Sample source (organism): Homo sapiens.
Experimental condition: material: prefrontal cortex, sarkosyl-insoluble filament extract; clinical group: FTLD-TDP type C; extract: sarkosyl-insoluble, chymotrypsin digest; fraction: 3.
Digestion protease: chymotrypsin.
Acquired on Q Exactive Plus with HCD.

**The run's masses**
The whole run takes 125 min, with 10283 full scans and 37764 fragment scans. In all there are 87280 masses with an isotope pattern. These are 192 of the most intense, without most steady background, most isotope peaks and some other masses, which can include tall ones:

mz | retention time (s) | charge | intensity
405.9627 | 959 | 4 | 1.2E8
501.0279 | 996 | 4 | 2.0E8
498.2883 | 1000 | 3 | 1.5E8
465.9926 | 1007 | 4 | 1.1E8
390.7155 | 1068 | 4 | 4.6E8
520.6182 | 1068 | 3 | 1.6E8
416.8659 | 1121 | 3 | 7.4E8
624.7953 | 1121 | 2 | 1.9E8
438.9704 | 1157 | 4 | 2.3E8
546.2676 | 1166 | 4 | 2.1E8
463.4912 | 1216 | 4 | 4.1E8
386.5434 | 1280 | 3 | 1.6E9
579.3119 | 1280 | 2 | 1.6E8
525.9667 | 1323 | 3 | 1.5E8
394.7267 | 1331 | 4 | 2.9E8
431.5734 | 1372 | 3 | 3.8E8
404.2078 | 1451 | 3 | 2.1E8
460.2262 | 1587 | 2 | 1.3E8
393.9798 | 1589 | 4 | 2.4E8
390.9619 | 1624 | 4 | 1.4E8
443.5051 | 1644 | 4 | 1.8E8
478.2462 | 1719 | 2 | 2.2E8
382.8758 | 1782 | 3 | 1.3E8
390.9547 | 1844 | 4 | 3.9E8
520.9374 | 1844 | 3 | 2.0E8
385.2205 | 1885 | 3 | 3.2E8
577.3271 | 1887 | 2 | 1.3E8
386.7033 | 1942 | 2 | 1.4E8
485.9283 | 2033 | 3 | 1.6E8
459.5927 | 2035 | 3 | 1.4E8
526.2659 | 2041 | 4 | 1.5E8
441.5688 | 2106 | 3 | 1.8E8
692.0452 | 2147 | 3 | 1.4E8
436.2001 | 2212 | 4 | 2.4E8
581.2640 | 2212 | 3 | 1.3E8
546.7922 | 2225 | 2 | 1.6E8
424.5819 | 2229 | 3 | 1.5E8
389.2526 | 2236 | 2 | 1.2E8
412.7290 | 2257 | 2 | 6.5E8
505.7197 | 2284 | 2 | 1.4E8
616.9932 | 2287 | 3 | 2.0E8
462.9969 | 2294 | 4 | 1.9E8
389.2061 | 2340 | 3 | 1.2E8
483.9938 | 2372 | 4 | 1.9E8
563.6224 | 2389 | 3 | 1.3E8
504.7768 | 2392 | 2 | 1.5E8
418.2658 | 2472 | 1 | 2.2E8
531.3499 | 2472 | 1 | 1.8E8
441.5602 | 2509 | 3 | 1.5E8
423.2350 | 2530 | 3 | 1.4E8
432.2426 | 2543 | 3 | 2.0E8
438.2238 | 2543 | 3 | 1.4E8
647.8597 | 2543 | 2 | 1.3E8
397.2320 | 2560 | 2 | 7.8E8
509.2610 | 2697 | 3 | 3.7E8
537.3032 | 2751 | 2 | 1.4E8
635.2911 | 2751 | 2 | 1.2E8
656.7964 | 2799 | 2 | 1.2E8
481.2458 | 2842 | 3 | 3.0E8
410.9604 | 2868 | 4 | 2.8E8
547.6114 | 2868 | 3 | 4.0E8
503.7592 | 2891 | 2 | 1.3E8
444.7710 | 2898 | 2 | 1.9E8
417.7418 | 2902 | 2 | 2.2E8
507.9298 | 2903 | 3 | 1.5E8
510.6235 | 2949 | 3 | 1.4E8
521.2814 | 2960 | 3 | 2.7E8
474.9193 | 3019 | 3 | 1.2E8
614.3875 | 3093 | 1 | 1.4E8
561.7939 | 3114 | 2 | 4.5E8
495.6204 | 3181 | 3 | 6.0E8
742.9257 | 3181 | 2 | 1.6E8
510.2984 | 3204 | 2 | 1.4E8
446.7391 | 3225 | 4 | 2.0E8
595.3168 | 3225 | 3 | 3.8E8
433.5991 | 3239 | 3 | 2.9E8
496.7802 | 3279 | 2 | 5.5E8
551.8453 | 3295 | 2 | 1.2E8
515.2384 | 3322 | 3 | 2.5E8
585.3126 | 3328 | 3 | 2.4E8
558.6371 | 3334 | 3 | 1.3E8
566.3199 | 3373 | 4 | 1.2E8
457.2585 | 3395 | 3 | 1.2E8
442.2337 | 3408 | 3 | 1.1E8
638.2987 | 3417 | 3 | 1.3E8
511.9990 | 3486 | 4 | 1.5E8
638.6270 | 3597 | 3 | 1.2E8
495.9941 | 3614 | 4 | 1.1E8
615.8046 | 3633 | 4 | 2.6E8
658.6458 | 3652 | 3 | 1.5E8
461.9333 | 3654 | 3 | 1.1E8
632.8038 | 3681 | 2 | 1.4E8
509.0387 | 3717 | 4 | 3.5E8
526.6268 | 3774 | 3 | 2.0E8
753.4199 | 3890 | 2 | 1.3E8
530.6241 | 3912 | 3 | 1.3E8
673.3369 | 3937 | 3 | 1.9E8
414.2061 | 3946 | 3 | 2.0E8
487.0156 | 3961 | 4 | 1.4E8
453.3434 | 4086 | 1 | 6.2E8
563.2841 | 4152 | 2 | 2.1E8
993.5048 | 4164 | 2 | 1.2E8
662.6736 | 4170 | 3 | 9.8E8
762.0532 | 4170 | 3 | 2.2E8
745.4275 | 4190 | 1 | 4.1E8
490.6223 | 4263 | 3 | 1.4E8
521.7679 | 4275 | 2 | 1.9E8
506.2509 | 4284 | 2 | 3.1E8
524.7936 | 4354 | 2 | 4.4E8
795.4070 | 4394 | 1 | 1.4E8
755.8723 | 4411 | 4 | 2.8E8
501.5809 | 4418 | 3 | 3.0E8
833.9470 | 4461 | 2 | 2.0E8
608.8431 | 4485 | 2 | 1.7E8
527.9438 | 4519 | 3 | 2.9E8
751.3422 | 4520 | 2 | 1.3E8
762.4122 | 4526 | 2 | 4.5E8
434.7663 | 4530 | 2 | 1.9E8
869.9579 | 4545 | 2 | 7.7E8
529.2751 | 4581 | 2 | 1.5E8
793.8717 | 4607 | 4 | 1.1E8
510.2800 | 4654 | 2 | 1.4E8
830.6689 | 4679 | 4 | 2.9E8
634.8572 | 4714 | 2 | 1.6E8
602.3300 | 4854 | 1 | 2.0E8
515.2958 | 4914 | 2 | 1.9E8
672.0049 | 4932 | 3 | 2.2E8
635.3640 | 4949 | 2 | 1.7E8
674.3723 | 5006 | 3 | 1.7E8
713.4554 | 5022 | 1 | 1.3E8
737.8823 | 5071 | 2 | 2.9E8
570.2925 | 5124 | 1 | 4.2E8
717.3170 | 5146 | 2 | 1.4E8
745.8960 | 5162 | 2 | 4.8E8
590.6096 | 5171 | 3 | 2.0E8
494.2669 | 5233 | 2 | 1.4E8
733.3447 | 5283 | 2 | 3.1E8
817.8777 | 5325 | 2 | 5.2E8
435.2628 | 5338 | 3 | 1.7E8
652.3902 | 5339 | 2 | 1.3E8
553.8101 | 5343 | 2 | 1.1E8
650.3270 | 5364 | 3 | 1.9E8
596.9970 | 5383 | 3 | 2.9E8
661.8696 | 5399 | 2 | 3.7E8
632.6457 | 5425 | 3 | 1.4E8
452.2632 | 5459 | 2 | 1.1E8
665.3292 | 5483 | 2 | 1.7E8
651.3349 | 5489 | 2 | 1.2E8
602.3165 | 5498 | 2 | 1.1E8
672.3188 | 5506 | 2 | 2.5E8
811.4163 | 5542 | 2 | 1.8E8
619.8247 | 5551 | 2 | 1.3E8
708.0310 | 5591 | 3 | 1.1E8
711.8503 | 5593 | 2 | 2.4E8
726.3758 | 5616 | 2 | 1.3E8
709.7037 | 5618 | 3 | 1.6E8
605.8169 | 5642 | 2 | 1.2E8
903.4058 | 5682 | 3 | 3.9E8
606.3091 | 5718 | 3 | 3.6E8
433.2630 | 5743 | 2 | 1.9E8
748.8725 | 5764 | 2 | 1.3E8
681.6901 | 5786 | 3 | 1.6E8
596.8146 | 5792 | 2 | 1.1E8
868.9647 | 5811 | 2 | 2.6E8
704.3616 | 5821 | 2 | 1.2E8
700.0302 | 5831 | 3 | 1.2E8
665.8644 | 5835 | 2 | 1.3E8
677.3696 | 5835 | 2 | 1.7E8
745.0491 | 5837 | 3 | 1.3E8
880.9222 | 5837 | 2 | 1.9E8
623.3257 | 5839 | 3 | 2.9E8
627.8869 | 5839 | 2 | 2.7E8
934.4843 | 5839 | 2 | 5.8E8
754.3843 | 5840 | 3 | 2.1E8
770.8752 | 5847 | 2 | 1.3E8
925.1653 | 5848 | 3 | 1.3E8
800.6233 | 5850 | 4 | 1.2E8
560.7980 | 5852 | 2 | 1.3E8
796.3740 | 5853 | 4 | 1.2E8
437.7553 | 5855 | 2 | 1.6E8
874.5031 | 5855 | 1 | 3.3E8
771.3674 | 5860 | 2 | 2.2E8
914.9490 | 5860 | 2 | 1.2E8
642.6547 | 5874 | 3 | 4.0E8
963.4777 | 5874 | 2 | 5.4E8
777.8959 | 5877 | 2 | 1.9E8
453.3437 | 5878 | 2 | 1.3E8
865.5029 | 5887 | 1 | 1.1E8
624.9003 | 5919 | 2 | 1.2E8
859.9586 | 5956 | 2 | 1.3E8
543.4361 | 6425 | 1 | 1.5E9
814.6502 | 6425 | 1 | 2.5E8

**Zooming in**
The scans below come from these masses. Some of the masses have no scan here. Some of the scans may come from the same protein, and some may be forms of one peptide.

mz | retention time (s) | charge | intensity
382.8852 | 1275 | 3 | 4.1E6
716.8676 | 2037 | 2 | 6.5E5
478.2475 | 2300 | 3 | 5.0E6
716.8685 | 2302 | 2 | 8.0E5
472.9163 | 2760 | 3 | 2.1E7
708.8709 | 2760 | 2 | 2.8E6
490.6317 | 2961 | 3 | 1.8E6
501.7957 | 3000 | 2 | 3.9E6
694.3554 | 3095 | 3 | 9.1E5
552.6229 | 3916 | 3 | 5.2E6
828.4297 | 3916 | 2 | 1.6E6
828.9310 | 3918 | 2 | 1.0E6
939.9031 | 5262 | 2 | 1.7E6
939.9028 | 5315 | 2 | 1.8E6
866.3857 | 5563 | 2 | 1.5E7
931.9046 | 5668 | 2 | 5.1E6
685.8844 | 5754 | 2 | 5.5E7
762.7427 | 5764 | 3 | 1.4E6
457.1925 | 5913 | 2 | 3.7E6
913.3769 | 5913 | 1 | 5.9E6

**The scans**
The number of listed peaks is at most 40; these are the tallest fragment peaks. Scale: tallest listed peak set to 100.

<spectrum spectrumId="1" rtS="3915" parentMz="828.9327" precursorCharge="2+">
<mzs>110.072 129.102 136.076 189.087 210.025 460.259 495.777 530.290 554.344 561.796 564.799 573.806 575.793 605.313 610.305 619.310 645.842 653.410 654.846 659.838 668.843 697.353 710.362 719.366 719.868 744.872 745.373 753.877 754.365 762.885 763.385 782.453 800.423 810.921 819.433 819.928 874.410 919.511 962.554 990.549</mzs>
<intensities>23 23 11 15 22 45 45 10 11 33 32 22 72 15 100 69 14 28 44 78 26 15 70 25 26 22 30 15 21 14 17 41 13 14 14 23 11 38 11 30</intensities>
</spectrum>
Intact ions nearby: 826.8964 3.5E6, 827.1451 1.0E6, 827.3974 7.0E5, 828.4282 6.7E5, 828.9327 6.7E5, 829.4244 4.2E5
Peak assignments:
m/z 874.410: y8
m/z 554.344: b5
m/z 653.410: b6
m/z 782.453: b7
m/z 919.511: b8
m/z 460.259: b8(2+)
m/z 990.549: b9
m/z 495.777: b9(2+)
m/z 575.793: b10(2+)
m/z 619.310: b11(2+)
m/z 668.843: b12(2+)
m/z 719.366: b13(2+)
m/z 762.885: b14(2+)
m/z 610.305: b11-H2O(2+)
m/z 659.838: b12-H2O(2+)
m/z 710.362: b13-H2O(2+)
m/z 753.877: b14-H2O(2+)
m/z 754.365: b14-NH3(2+)
m/z 962.554: a9
m/z 819.433: prec-H2O(2+)
m/z 189.087: internal-TS
m/z 110.072: immonium H
m/z 719.868: b13(2+) iso1
m/z 763.385: b14(2+) iso1
m/z 819.928: prec-H2O(2+) iso1
Sequence: RGLQVVEHAC[Carbamidomethyl]SVTSL selected as M+1 (prob. 0.99)
Protein: Methylmalonate-semialdehyde/malonate-semialdehyde dehydrogenase [acylating], mitochondrial (ALDH6A1, Q02252)

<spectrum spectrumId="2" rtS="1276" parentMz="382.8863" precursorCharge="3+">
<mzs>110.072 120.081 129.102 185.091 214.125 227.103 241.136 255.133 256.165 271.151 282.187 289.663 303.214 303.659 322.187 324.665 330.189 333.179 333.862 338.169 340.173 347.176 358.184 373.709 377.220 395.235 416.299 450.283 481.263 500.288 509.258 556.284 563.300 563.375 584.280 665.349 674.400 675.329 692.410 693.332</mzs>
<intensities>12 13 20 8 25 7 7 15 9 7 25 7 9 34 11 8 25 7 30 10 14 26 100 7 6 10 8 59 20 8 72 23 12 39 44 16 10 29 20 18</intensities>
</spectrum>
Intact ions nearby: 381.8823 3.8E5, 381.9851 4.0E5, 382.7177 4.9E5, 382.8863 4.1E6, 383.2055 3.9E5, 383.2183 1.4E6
Peak assignments:
m/z 322.187: y2
m/z 450.283: y3
m/z 282.187: y4(2+)
m/z 692.410: y5
m/z 395.235: y6(2+)
m/z 271.151: b3
m/z 358.184: b4
m/z 584.280: b6
m/z 674.400: y5-H2O
m/z 340.173: b4-H2O
m/z 330.189: a4
m/z 556.284: a6
m/z 185.091: internal-SP
m/z 227.103: internal-PE
m/z 120.081: immonium F
Sequence: RGGSPEIKRF (prob. 0.90)
Protein: Microtubule-associated serine/threonine-protein kinase 1 (MAST1, Q9Y2H9)

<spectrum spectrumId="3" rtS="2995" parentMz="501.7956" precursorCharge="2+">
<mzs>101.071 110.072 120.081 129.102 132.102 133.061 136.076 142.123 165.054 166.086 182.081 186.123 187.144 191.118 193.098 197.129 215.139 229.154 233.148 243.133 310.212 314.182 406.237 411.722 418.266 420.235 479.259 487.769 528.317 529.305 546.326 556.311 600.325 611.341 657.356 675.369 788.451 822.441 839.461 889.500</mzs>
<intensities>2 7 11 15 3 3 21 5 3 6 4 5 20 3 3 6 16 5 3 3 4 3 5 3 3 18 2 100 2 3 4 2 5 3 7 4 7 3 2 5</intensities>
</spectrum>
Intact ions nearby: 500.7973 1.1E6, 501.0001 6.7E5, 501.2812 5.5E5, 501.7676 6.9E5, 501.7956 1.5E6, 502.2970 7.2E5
Peak assignments:
m/z 132.102: y1
m/z 233.148: y2
m/z 418.266: y4
m/z 546.326: y5
m/z 675.369: y6
m/z 788.451: y7
m/z 889.500: y8
m/z 215.139: b2
m/z 528.317: y5-H2O
m/z 657.356: y6-H2O
m/z 197.129: b2-H2O
m/z 310.212: b3-H2O
m/z 187.144: a2
m/z 314.182: internal-QGK
m/z 101.071: immonium Q
Sequence: ITLEQGKTL (prob. 0.99)
Protein: Methylmalonate-semialdehyde/malonate-semialdehyde dehydrogenase [acylating], mitochondrial (ALDH6A1, Q02252)

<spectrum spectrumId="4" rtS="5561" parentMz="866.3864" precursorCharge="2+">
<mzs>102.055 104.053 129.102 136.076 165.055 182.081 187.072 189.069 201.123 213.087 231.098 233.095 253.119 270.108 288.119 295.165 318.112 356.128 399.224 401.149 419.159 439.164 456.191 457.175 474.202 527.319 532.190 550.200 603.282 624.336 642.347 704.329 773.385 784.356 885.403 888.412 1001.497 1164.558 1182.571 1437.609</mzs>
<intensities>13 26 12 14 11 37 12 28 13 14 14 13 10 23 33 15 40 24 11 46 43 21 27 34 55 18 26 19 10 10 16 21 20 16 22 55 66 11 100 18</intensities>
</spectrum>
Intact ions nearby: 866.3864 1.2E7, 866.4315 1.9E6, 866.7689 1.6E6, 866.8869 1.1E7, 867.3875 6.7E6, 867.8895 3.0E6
Peak assignments:
m/z 182.081: y1
m/z 295.165: y2
m/z 784.356: y6
m/z 885.403: y7
m/z 1182.571: y10
m/z 189.069: b2
m/z 318.112: b3
m/z 419.159: b4
m/z 550.200: b5
m/z 1437.609: b13
m/z 1164.558: y10-H2O
m/z 401.149: b4-H2O
m/z 532.190: b5-H2O
m/z 187.072: internal-GE
m/z 201.123: internal-SI
m/z 213.087: internal-ET-H2O
m/z 231.098: internal-ET
m/z 233.095: internal-TM
m/z 270.108: internal-GET-H2O
m/z 288.119: internal-GET
m/z 399.224: internal-PSIT
m/z 527.319: internal-PSITK
m/z 642.347: internal-PSITKD
m/z 102.055: immonium E
m/z 104.053: immonium M
m/z 136.076: immonium Y
Sequence: MGETMPSITKDMDLY (prob. 0.99)
Protein: Methylmalonate-semialdehyde/malonate-semialdehyde dehydrogenase [acylating], mitochondrial (ALDH6A1, Q02252)

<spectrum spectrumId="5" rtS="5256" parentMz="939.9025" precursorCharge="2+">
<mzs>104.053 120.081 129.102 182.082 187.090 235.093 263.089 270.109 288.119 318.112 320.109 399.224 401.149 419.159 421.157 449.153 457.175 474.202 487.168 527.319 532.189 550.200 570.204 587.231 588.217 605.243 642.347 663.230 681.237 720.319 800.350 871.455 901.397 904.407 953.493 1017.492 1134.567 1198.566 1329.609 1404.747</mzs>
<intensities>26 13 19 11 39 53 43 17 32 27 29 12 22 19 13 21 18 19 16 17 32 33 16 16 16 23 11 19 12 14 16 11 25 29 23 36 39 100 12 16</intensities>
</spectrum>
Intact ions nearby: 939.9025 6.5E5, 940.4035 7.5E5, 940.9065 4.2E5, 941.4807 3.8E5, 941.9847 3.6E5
Peak assignments:
m/z 182.082: y1
m/z 800.350: y6
m/z 901.397: y7
m/z 1198.566: y10
m/z 1329.609: y11
m/z 263.089: b2
m/z 320.109: b3
m/z 449.153: b4
m/z 550.200: b5
m/z 681.237: b6
m/z 1134.567: y10-CH4SO
m/z 532.189: b5-H2O
m/z 663.230: b6-H2O
m/z 235.093: a2
m/z 421.157: a4
m/z 270.109: internal-GET-H2O
m/z 288.119: internal-GET
m/z 318.112: internal-MGE
m/z 399.224: internal-PSIT
m/z 419.159: internal-MGET
m/z 527.319: internal-PSITK
m/z 642.347: internal-PSITKD
m/z 104.053: immonium M
Sequence: MMGETMPSITKDM[Oxidation]DLY (prob. 0.99)
Protein: Methylmalonate-semialdehyde/malonate-semialdehyde dehydrogenase [acylating], mitochondrial (ALDH6A1, Q02252)

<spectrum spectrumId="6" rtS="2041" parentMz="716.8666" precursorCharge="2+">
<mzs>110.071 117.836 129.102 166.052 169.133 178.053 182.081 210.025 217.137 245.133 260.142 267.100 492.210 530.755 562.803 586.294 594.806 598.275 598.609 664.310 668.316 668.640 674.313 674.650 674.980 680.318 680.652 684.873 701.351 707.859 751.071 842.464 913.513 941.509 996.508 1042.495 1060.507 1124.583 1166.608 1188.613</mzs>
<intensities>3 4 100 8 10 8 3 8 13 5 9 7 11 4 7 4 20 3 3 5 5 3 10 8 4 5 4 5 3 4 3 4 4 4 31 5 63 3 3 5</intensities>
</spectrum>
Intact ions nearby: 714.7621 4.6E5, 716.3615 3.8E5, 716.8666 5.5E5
Peak assignments:
m/z 166.052: y1
m/z 267.100: y2
m/z 492.210: y5
m/z 1060.507: y10
m/z 530.755: y10(2+)
m/z 1188.613: y11
m/z 594.806: y11(2+)
m/z 245.133: b2
m/z 842.464: b7
m/z 941.509: b8
m/z 996.508: y10-CH4SO
m/z 1042.495: y10-H2O
m/z 562.803: y11-CH4SO(2+)
m/z 586.294: y11-NH3(2+)
m/z 217.137: a2
m/z 707.859: prec-H2O(2+)
Sequence: LMKPSERVPGATM[Oxidation] (prob. 0.99)
Protein: Methylmalonate-semialdehyde/malonate-semialdehyde dehydrogenase [acylating], mitochondrial (ALDH6A1, Q02252)

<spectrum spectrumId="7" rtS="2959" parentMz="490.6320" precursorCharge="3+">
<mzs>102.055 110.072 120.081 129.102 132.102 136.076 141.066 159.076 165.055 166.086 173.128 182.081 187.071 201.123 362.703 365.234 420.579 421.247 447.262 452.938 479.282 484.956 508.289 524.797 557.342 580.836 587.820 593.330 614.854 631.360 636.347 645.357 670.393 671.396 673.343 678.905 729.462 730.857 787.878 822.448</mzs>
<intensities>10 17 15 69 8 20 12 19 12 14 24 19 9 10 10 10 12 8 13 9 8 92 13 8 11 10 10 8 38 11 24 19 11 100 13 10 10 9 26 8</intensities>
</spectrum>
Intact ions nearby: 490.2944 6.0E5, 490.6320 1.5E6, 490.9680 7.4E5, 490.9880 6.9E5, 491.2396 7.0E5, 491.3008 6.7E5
Peak assignments:
m/z 132.102: y1
m/z 729.462: y6
m/z 365.234: y6(2+)
m/z 557.342: y9(2+)
m/z 614.854: y10(2+)
m/z 671.396: y11(2+)
m/z 362.703: b6-NH3(2+)
m/z 484.956: prec-NH3(3+)
m/z 102.055: immonium E
Sequence: KLDRLDLARKEL (prob. 0.99)
Protein: Coatomer subunit epsilon (COPE, O14579)

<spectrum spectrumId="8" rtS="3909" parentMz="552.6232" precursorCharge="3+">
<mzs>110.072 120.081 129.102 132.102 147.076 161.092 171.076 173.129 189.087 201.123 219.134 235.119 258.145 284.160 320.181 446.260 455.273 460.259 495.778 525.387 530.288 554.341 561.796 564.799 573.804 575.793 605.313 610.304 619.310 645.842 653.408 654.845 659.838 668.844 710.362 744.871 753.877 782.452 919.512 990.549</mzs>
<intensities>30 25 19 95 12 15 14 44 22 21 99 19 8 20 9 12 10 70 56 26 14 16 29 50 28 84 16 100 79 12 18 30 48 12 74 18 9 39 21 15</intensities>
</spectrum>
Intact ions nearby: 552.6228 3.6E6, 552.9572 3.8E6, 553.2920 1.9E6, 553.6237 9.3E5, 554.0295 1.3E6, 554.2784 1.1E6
Peak assignments:
m/z 132.102: y1
m/z 219.134: y2
m/z 320.181: y3
m/z 455.273: b4
m/z 554.341: b5
m/z 653.408: b6
m/z 782.452: b7
m/z 919.512: b8
m/z 460.259: b8(2+)
m/z 990.549: b9
m/z 495.778: b9(2+)
m/z 575.793: b10(2+)
m/z 619.310: b11(2+)
m/z 668.844: b12(2+)
m/z 201.123: y2-H2O
m/z 610.304: b11-H2O(2+)
m/z 659.838: b12-H2O(2+)
m/z 710.362: b13-H2O(2+)
m/z 753.877: b14-H2O(2+)
m/z 161.092: internal-TS-CO
m/z 171.076: internal-TS-H2O
m/z 189.087: internal-TS
m/z 110.072: immonium H
Sequence: RGLQVVEHAC[Carbamidomethyl]SVTSL (prob. 0.99)
Protein: Methylmalonate-semialdehyde/malonate-semialdehyde dehydrogenase [acylating], mitochondrial (ALDH6A1, Q02252)

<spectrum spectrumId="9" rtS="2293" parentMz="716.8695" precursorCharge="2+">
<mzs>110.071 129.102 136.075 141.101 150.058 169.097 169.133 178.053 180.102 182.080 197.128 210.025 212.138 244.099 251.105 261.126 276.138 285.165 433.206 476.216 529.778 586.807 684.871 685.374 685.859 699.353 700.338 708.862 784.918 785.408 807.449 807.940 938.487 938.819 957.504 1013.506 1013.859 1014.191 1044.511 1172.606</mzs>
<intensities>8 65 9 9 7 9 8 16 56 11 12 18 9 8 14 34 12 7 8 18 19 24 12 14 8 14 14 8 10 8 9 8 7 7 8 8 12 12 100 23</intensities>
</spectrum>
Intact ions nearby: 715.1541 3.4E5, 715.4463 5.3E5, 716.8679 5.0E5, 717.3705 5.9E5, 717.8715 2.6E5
Peak assignments:
m/z 150.058: y1
m/z 251.105: y2
m/z 476.216: y5
m/z 1044.511: y10
m/z 1172.606: y11
m/z 586.807: y11(2+)
m/z 261.126: b2
m/z 197.128: b2-CH4SO
m/z 684.871: prec-CH4SO(2+)
m/z 685.374: prec-CH4SO(2+) iso1
Sequence: LM[Oxidation]KPSERVPGATM (prob. 0.90)
Protein: Methylmalonate-semialdehyde/malonate-semialdehyde dehydrogenase [acylating], mitochondrial (ALDH6A1, Q02252)

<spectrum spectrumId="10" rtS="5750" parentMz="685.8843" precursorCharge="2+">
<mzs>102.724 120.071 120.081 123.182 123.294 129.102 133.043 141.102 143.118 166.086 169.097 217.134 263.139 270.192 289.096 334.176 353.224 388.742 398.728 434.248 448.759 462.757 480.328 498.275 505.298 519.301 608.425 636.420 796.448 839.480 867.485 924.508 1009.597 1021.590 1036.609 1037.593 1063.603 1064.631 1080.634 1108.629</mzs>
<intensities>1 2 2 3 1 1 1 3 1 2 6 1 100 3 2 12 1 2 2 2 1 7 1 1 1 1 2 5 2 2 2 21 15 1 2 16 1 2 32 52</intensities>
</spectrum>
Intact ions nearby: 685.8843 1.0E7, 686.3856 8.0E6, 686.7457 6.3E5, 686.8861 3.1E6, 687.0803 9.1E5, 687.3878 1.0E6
Peak assignments:
m/z 166.086: y1
m/z 263.139: y2
m/z 334.176: y3
m/z 270.192: b2
m/z 480.328: b4
m/z 636.420: b6
m/z 796.448: b7
m/z 398.728: b7(2+)
m/z 867.485: b8
m/z 434.248: b8(2+)
m/z 924.508: b9
m/z 462.757: b9(2+)
m/z 1037.593: b10
m/z 519.301: b10(2+)
m/z 1108.629: b11
m/z 608.425: a6
m/z 1009.597: a10
m/z 1080.634: a11
m/z 141.102: internal-AP-CO
m/z 169.097: internal-AP
m/z 289.096: internal-C[Carbamidomethyl]AG
m/z 120.081: immonium F
m/z 133.043: immonium C(cam)
Sequence: RLPLGVC[Carbamidomethyl]AGIAPF (prob. 0.99)
Protein: Methylmalonate-semialdehyde/malonate-semialdehyde dehydrogenase [acylating], mitochondrial (ALDH6A1, Q02252)

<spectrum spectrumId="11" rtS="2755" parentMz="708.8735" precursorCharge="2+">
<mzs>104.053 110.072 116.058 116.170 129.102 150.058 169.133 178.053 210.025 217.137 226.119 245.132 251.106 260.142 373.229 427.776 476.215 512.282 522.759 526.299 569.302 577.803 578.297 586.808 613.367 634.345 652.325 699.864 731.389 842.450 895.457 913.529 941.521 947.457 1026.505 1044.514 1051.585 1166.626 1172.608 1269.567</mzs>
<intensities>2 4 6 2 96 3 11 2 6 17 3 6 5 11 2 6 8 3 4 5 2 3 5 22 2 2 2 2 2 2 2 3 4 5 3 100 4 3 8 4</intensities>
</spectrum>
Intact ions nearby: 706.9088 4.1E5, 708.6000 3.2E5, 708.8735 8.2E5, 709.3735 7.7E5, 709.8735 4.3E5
Against scan 6, the neutral mass is about 15.99 Da lighter. Shared peaks include that scan's b2, b7 and b8. Shifted by that mass, divided by the ion's charge: scan 6's y5 to 476.215, y10 to 1044.514, y10(2+) to 522.759, y11 to 1172.608, y11(2+) to 586.808.
Peak assignments:
m/z 150.058: y1
m/z 251.106: y2
m/z 476.215: y5
m/z 731.389: y7
m/z 947.457: y9
m/z 1044.514: y10
m/z 522.759: y10(2+)
m/z 1172.608: y11
m/z 586.808: y11(2+)
m/z 652.325: y12(2+)
m/z 245.132: b2
m/z 373.229: b3
m/z 842.450: b7
m/z 941.521: b8
m/z 1166.626: b11
m/z 634.345: b12(2+)
m/z 1026.505: y10-H2O
m/z 577.803: y11-H2O(2+)
m/z 578.297: y11-NH3(2+)
m/z 217.137: a2
m/z 913.529: a8
m/z 699.864: prec-H2O(2+)
m/z 226.119: internal-PGA
m/z 260.142: internal-MK
m/z 569.302: internal-PSERV
m/z 104.053: immonium M
Sequence: LMKPSERVPGATM (prob. 0.99)
Protein: Methylmalonate-semialdehyde/malonate-semialdehyde dehydrogenase [acylating], mitochondrial (ALDH6A1, Q02252)

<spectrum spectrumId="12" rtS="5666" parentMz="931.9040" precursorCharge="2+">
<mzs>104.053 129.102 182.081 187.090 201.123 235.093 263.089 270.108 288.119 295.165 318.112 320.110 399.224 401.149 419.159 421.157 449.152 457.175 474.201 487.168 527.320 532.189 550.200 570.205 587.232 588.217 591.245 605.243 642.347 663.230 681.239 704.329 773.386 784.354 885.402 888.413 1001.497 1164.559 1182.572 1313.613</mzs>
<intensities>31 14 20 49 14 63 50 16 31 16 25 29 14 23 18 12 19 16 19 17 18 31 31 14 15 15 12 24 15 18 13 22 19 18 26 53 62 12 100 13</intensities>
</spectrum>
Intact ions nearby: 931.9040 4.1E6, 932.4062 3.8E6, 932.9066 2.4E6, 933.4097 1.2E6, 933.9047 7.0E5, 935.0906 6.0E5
Relative to scan 5, the neutral mass is about 16.00 Da lighter. Shared peaks include that scan's b2, b3, b4, b5, b6 and y1. Shifted by that mass: scan 5's y6 to 784.354, y7 to 885.402, y10 to 1182.572, y11 to 1313.613.
Peak assignments:
m/z 182.081: y1
m/z 295.165: y2
m/z 784.354: y6
m/z 885.402: y7
m/z 1182.572: y10
m/z 1313.613: y11
m/z 263.089: b2
m/z 320.110: b3
m/z 449.152: b4
m/z 550.200: b5
m/z 681.239: b6
m/z 1164.559: y10-H2O
m/z 532.189: b5-H2O
m/z 663.230: b6-H2O
m/z 235.093: a2
m/z 421.157: a4
m/z 201.123: internal-SI
m/z 270.108: internal-GET-H2O
m/z 288.119: internal-GET
m/z 318.112: internal-MGE
m/z 399.224: internal-PSIT
m/z 419.159: internal-MGET
m/z 527.320: internal-PSITK
m/z 642.347: internal-PSITKD
m/z 104.053: immonium M
Sequence: MMGETMPSITKDMDLY (prob. 0.99)
Protein: Methylmalonate-semialdehyde/malonate-semialdehyde dehydrogenase [acylating], mitochondrial (ALDH6A1, Q02252)

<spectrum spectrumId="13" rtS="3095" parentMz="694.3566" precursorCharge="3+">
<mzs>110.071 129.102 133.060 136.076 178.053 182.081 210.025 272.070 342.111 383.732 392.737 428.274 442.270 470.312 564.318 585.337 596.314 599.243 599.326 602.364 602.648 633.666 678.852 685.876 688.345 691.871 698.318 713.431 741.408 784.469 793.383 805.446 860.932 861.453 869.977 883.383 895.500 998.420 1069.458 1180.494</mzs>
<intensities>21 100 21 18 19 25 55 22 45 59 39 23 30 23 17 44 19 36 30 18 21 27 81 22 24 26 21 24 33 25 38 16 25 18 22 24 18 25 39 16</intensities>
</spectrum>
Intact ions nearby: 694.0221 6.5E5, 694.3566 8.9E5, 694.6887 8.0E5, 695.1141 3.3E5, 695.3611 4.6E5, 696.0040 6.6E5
Peak assignments:
m/z 182.081: y1
m/z 342.111: y2
m/z 599.243: y4
m/z 698.318: y5
m/z 883.383: y7
m/z 998.420: y8
m/z 1069.458: y9
m/z 470.312: b4
m/z 585.337: b5
m/z 713.431: b6
m/z 784.469: b7
m/z 392.737: b7(2+)
m/z 442.270: b8(2+)
m/z 599.326: b11(2+)
m/z 691.871: b13(2+)
m/z 741.408: b14(2+)
m/z 805.446: b15(2+)
m/z 869.977: b16(2+)
m/z 1180.494: y10-NH3
m/z 383.732: b7-H2O(2+)
m/z 861.453: b16-NH3(2+)
m/z 688.345: prec-NH3(3+)
m/z 136.076: immonium Y
Sequence: RTVLDKAVQADGQVKEC[Carbamidomethyl]Y selected as M+1 (prob. 0.99)
Protein: Programmed cell death 6-interacting protein (PDCD6IP, Q8WUM4)

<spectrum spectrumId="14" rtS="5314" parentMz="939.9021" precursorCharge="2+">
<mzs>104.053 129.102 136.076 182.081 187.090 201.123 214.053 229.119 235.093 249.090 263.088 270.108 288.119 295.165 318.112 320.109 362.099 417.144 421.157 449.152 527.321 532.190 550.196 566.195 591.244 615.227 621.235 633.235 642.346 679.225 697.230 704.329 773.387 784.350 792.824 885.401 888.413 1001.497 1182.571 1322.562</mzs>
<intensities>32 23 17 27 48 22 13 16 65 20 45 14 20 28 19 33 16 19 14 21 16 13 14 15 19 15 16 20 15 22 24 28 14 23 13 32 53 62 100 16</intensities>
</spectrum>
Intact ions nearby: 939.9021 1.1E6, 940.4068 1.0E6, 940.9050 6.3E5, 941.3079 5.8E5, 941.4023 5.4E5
Same precursor as scan 5. A modification may sit on another residue here, which would move the fragments between the two sites. Shared peaks include that scan's b2, b3, b4, b5 and y1.
Peak assignments:
m/z 182.081: y1
m/z 295.165: y2
m/z 784.350: y6
m/z 885.401: y7
m/z 1182.571: y10
m/z 263.088: b2
m/z 320.109: b3
m/z 449.152: b4
m/z 550.196: b5
m/z 697.230: b6
m/z 792.824: b14(2+)
m/z 532.190: b5-H2O
m/z 633.235: b6-CH4SO
m/z 679.225: b6-H2O
m/z 235.093: a2
m/z 421.157: a4
m/z 201.123: internal-SI
m/z 229.119: internal-DL
m/z 249.090: internal-TM[Oxidation]
m/z 270.108: internal-GET-H2O
m/z 288.119: internal-GET
m/z 318.112: internal-MGE
m/z 362.099: internal-DMD
m/z 527.321: internal-PSITK
m/z 642.346: internal-PSITKD
m/z 104.053: immonium M
m/z 136.076: immonium Y
Sequence: MMGETM[Oxidation]PSITKDMDLY (prob. 0.99)
Protein: Methylmalonate-semialdehyde/malonate-semialdehyde dehydrogenase [acylating], mitochondrial (ALDH6A1, Q02252)

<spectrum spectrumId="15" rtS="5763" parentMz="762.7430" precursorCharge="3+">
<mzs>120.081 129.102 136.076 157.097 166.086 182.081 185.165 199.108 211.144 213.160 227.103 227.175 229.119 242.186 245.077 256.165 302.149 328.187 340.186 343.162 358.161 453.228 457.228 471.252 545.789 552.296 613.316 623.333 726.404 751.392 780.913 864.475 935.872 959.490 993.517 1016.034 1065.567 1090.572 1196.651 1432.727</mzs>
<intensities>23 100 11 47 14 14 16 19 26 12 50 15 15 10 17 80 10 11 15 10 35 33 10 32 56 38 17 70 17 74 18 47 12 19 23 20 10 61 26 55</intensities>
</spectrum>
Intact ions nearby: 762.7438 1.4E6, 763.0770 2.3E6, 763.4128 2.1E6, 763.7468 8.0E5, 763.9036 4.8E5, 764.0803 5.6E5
Peak assignments:
m/z 166.086: y1
m/z 453.228: y3
m/z 552.296: y4
m/z 623.333: y5
m/z 751.392: y6
m/z 864.475: y7
m/z 993.517: y8
m/z 1090.572: y9
m/z 545.789: y9(2+)
m/z 1432.727: y13
m/z 780.913: y14(2+)
m/z 959.490: y17(2+)
m/z 1016.034: y18(2+)
m/z 1065.567: y19(2+)
m/z 157.097: b2
m/z 256.165: b3
m/z 613.316: b6
m/z 726.404: b7
m/z 1196.651: b12
m/z 129.102: a2
m/z 185.165: internal-VL-CO
m/z 199.108: internal-PE-CO
m/z 213.160: internal-VL
m/z 227.103: internal-PE
m/z 229.119: internal-LD
m/z 242.186: internal-IK
m/z 245.077: internal-DE
m/z 328.187: internal-VLD
m/z 340.186: internal-PEL
m/z 343.162: internal-PSSA
m/z 358.161: internal-LDE
m/z 457.228: internal-VLDE
m/z 120.081: immonium F
Sequence: GVVLDEIKPSSAPELQAVRMF (prob. 0.99)
Protein: Coatomer subunit epsilon (COPE, O14579)

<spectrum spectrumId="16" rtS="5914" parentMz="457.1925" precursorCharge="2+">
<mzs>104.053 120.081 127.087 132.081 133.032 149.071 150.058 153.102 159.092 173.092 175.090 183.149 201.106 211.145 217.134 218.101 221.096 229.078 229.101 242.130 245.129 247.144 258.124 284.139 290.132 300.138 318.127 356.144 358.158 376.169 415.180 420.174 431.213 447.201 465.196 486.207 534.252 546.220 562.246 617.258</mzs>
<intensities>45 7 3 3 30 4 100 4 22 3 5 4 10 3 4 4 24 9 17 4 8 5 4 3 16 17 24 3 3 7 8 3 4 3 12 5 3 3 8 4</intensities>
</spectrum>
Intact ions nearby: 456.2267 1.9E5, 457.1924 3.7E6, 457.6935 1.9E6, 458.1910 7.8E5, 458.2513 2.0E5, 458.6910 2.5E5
Peak assignments:
m/z 150.058: y1
m/z 221.096: y2
m/z 318.127: b2
m/z 465.196: b3
m/z 562.246: b4
m/z 290.132: a2
m/z 534.252: a4
m/z 201.106: internal-PM-CO
m/z 217.134: internal-FP-CO
m/z 229.101: internal-PM
m/z 245.129: internal-FP
m/z 300.138: internal-PMA
m/z 376.169: internal-MFP
m/z 104.053: immonium M
m/z 120.081: immonium F
m/z 159.092: immonium W
Sequence: WMFPMAM (prob. 0.98)
Protein: Methylmalonate-semialdehyde/malonate-semialdehyde dehydrogenase [acylating], mitochondrial (ALDH6A1, Q02252)

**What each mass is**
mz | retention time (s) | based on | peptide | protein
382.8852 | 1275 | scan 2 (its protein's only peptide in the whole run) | RGGSPEIKRF | MAST1 (rests on one peptide)
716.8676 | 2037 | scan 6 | LMKPSERVPGATM[Oxidation] | ALDH6A1
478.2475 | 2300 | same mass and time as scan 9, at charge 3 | LM[Oxidation]KPSERVPGATM | ALDH6A1
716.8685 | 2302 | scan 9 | LM[Oxidation]KPSERVPGATM | ALDH6A1
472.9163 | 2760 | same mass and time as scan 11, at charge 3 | LMKPSERVPGATM | ALDH6A1
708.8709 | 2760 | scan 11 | LMKPSERVPGATM | ALDH6A1
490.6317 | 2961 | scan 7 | KLDRLDLARKEL | COPE
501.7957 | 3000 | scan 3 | ITLEQGKTL | ALDH6A1
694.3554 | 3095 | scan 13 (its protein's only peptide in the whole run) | RTVLDKAVQADGQVKEC[Carbamidomethyl]Y selected as M+1 | PDCD6IP (rests on one peptide)
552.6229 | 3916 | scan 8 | RGLQVVEHAC[Carbamidomethyl]SVTSL | ALDH6A1
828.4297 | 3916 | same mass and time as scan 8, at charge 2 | RGLQVVEHAC[Carbamidomethyl]SVTSL | ALDH6A1
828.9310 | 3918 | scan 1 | RGLQVVEHAC[Carbamidomethyl]SVTSL selected as M+1 | ALDH6A1
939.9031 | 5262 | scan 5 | MMGETMPSITKDM[Oxidation]DLY | ALDH6A1
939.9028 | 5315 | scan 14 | MMGETM[Oxidation]PSITKDMDLY | ALDH6A1
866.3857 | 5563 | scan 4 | MGETMPSITKDMDLY | ALDH6A1
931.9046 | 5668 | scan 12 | MMGETMPSITKDMDLY | ALDH6A1
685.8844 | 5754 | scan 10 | RLPLGVC[Carbamidomethyl]AGIAPF | ALDH6A1
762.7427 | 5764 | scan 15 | GVVLDEIKPSSAPELQAVRMF | COPE
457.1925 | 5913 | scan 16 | WMFPMAM | ALDH6A1
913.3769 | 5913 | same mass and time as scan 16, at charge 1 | WMFPMAM | ALDH6A1

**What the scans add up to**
- Scans 1, 3, 4, 5, 6, 8, 9, 10, 11, 12, 14 and 16: 7 peptides of Methylmalonate-semialdehyde/malonate-semialdehyde dehydrogenase [acylating], mitochondrial (ALDH6A1, Q02252). These scans cover residues 123-131, 140-170, 173-185, 194-200 and 207-219 of its 535 residues.
- Scans 7 and 15: 2 peptides of Coatomer subunit epsilon (COPE, O14579). These scans cover residues 67-87 and 158-169 of its 308 residues.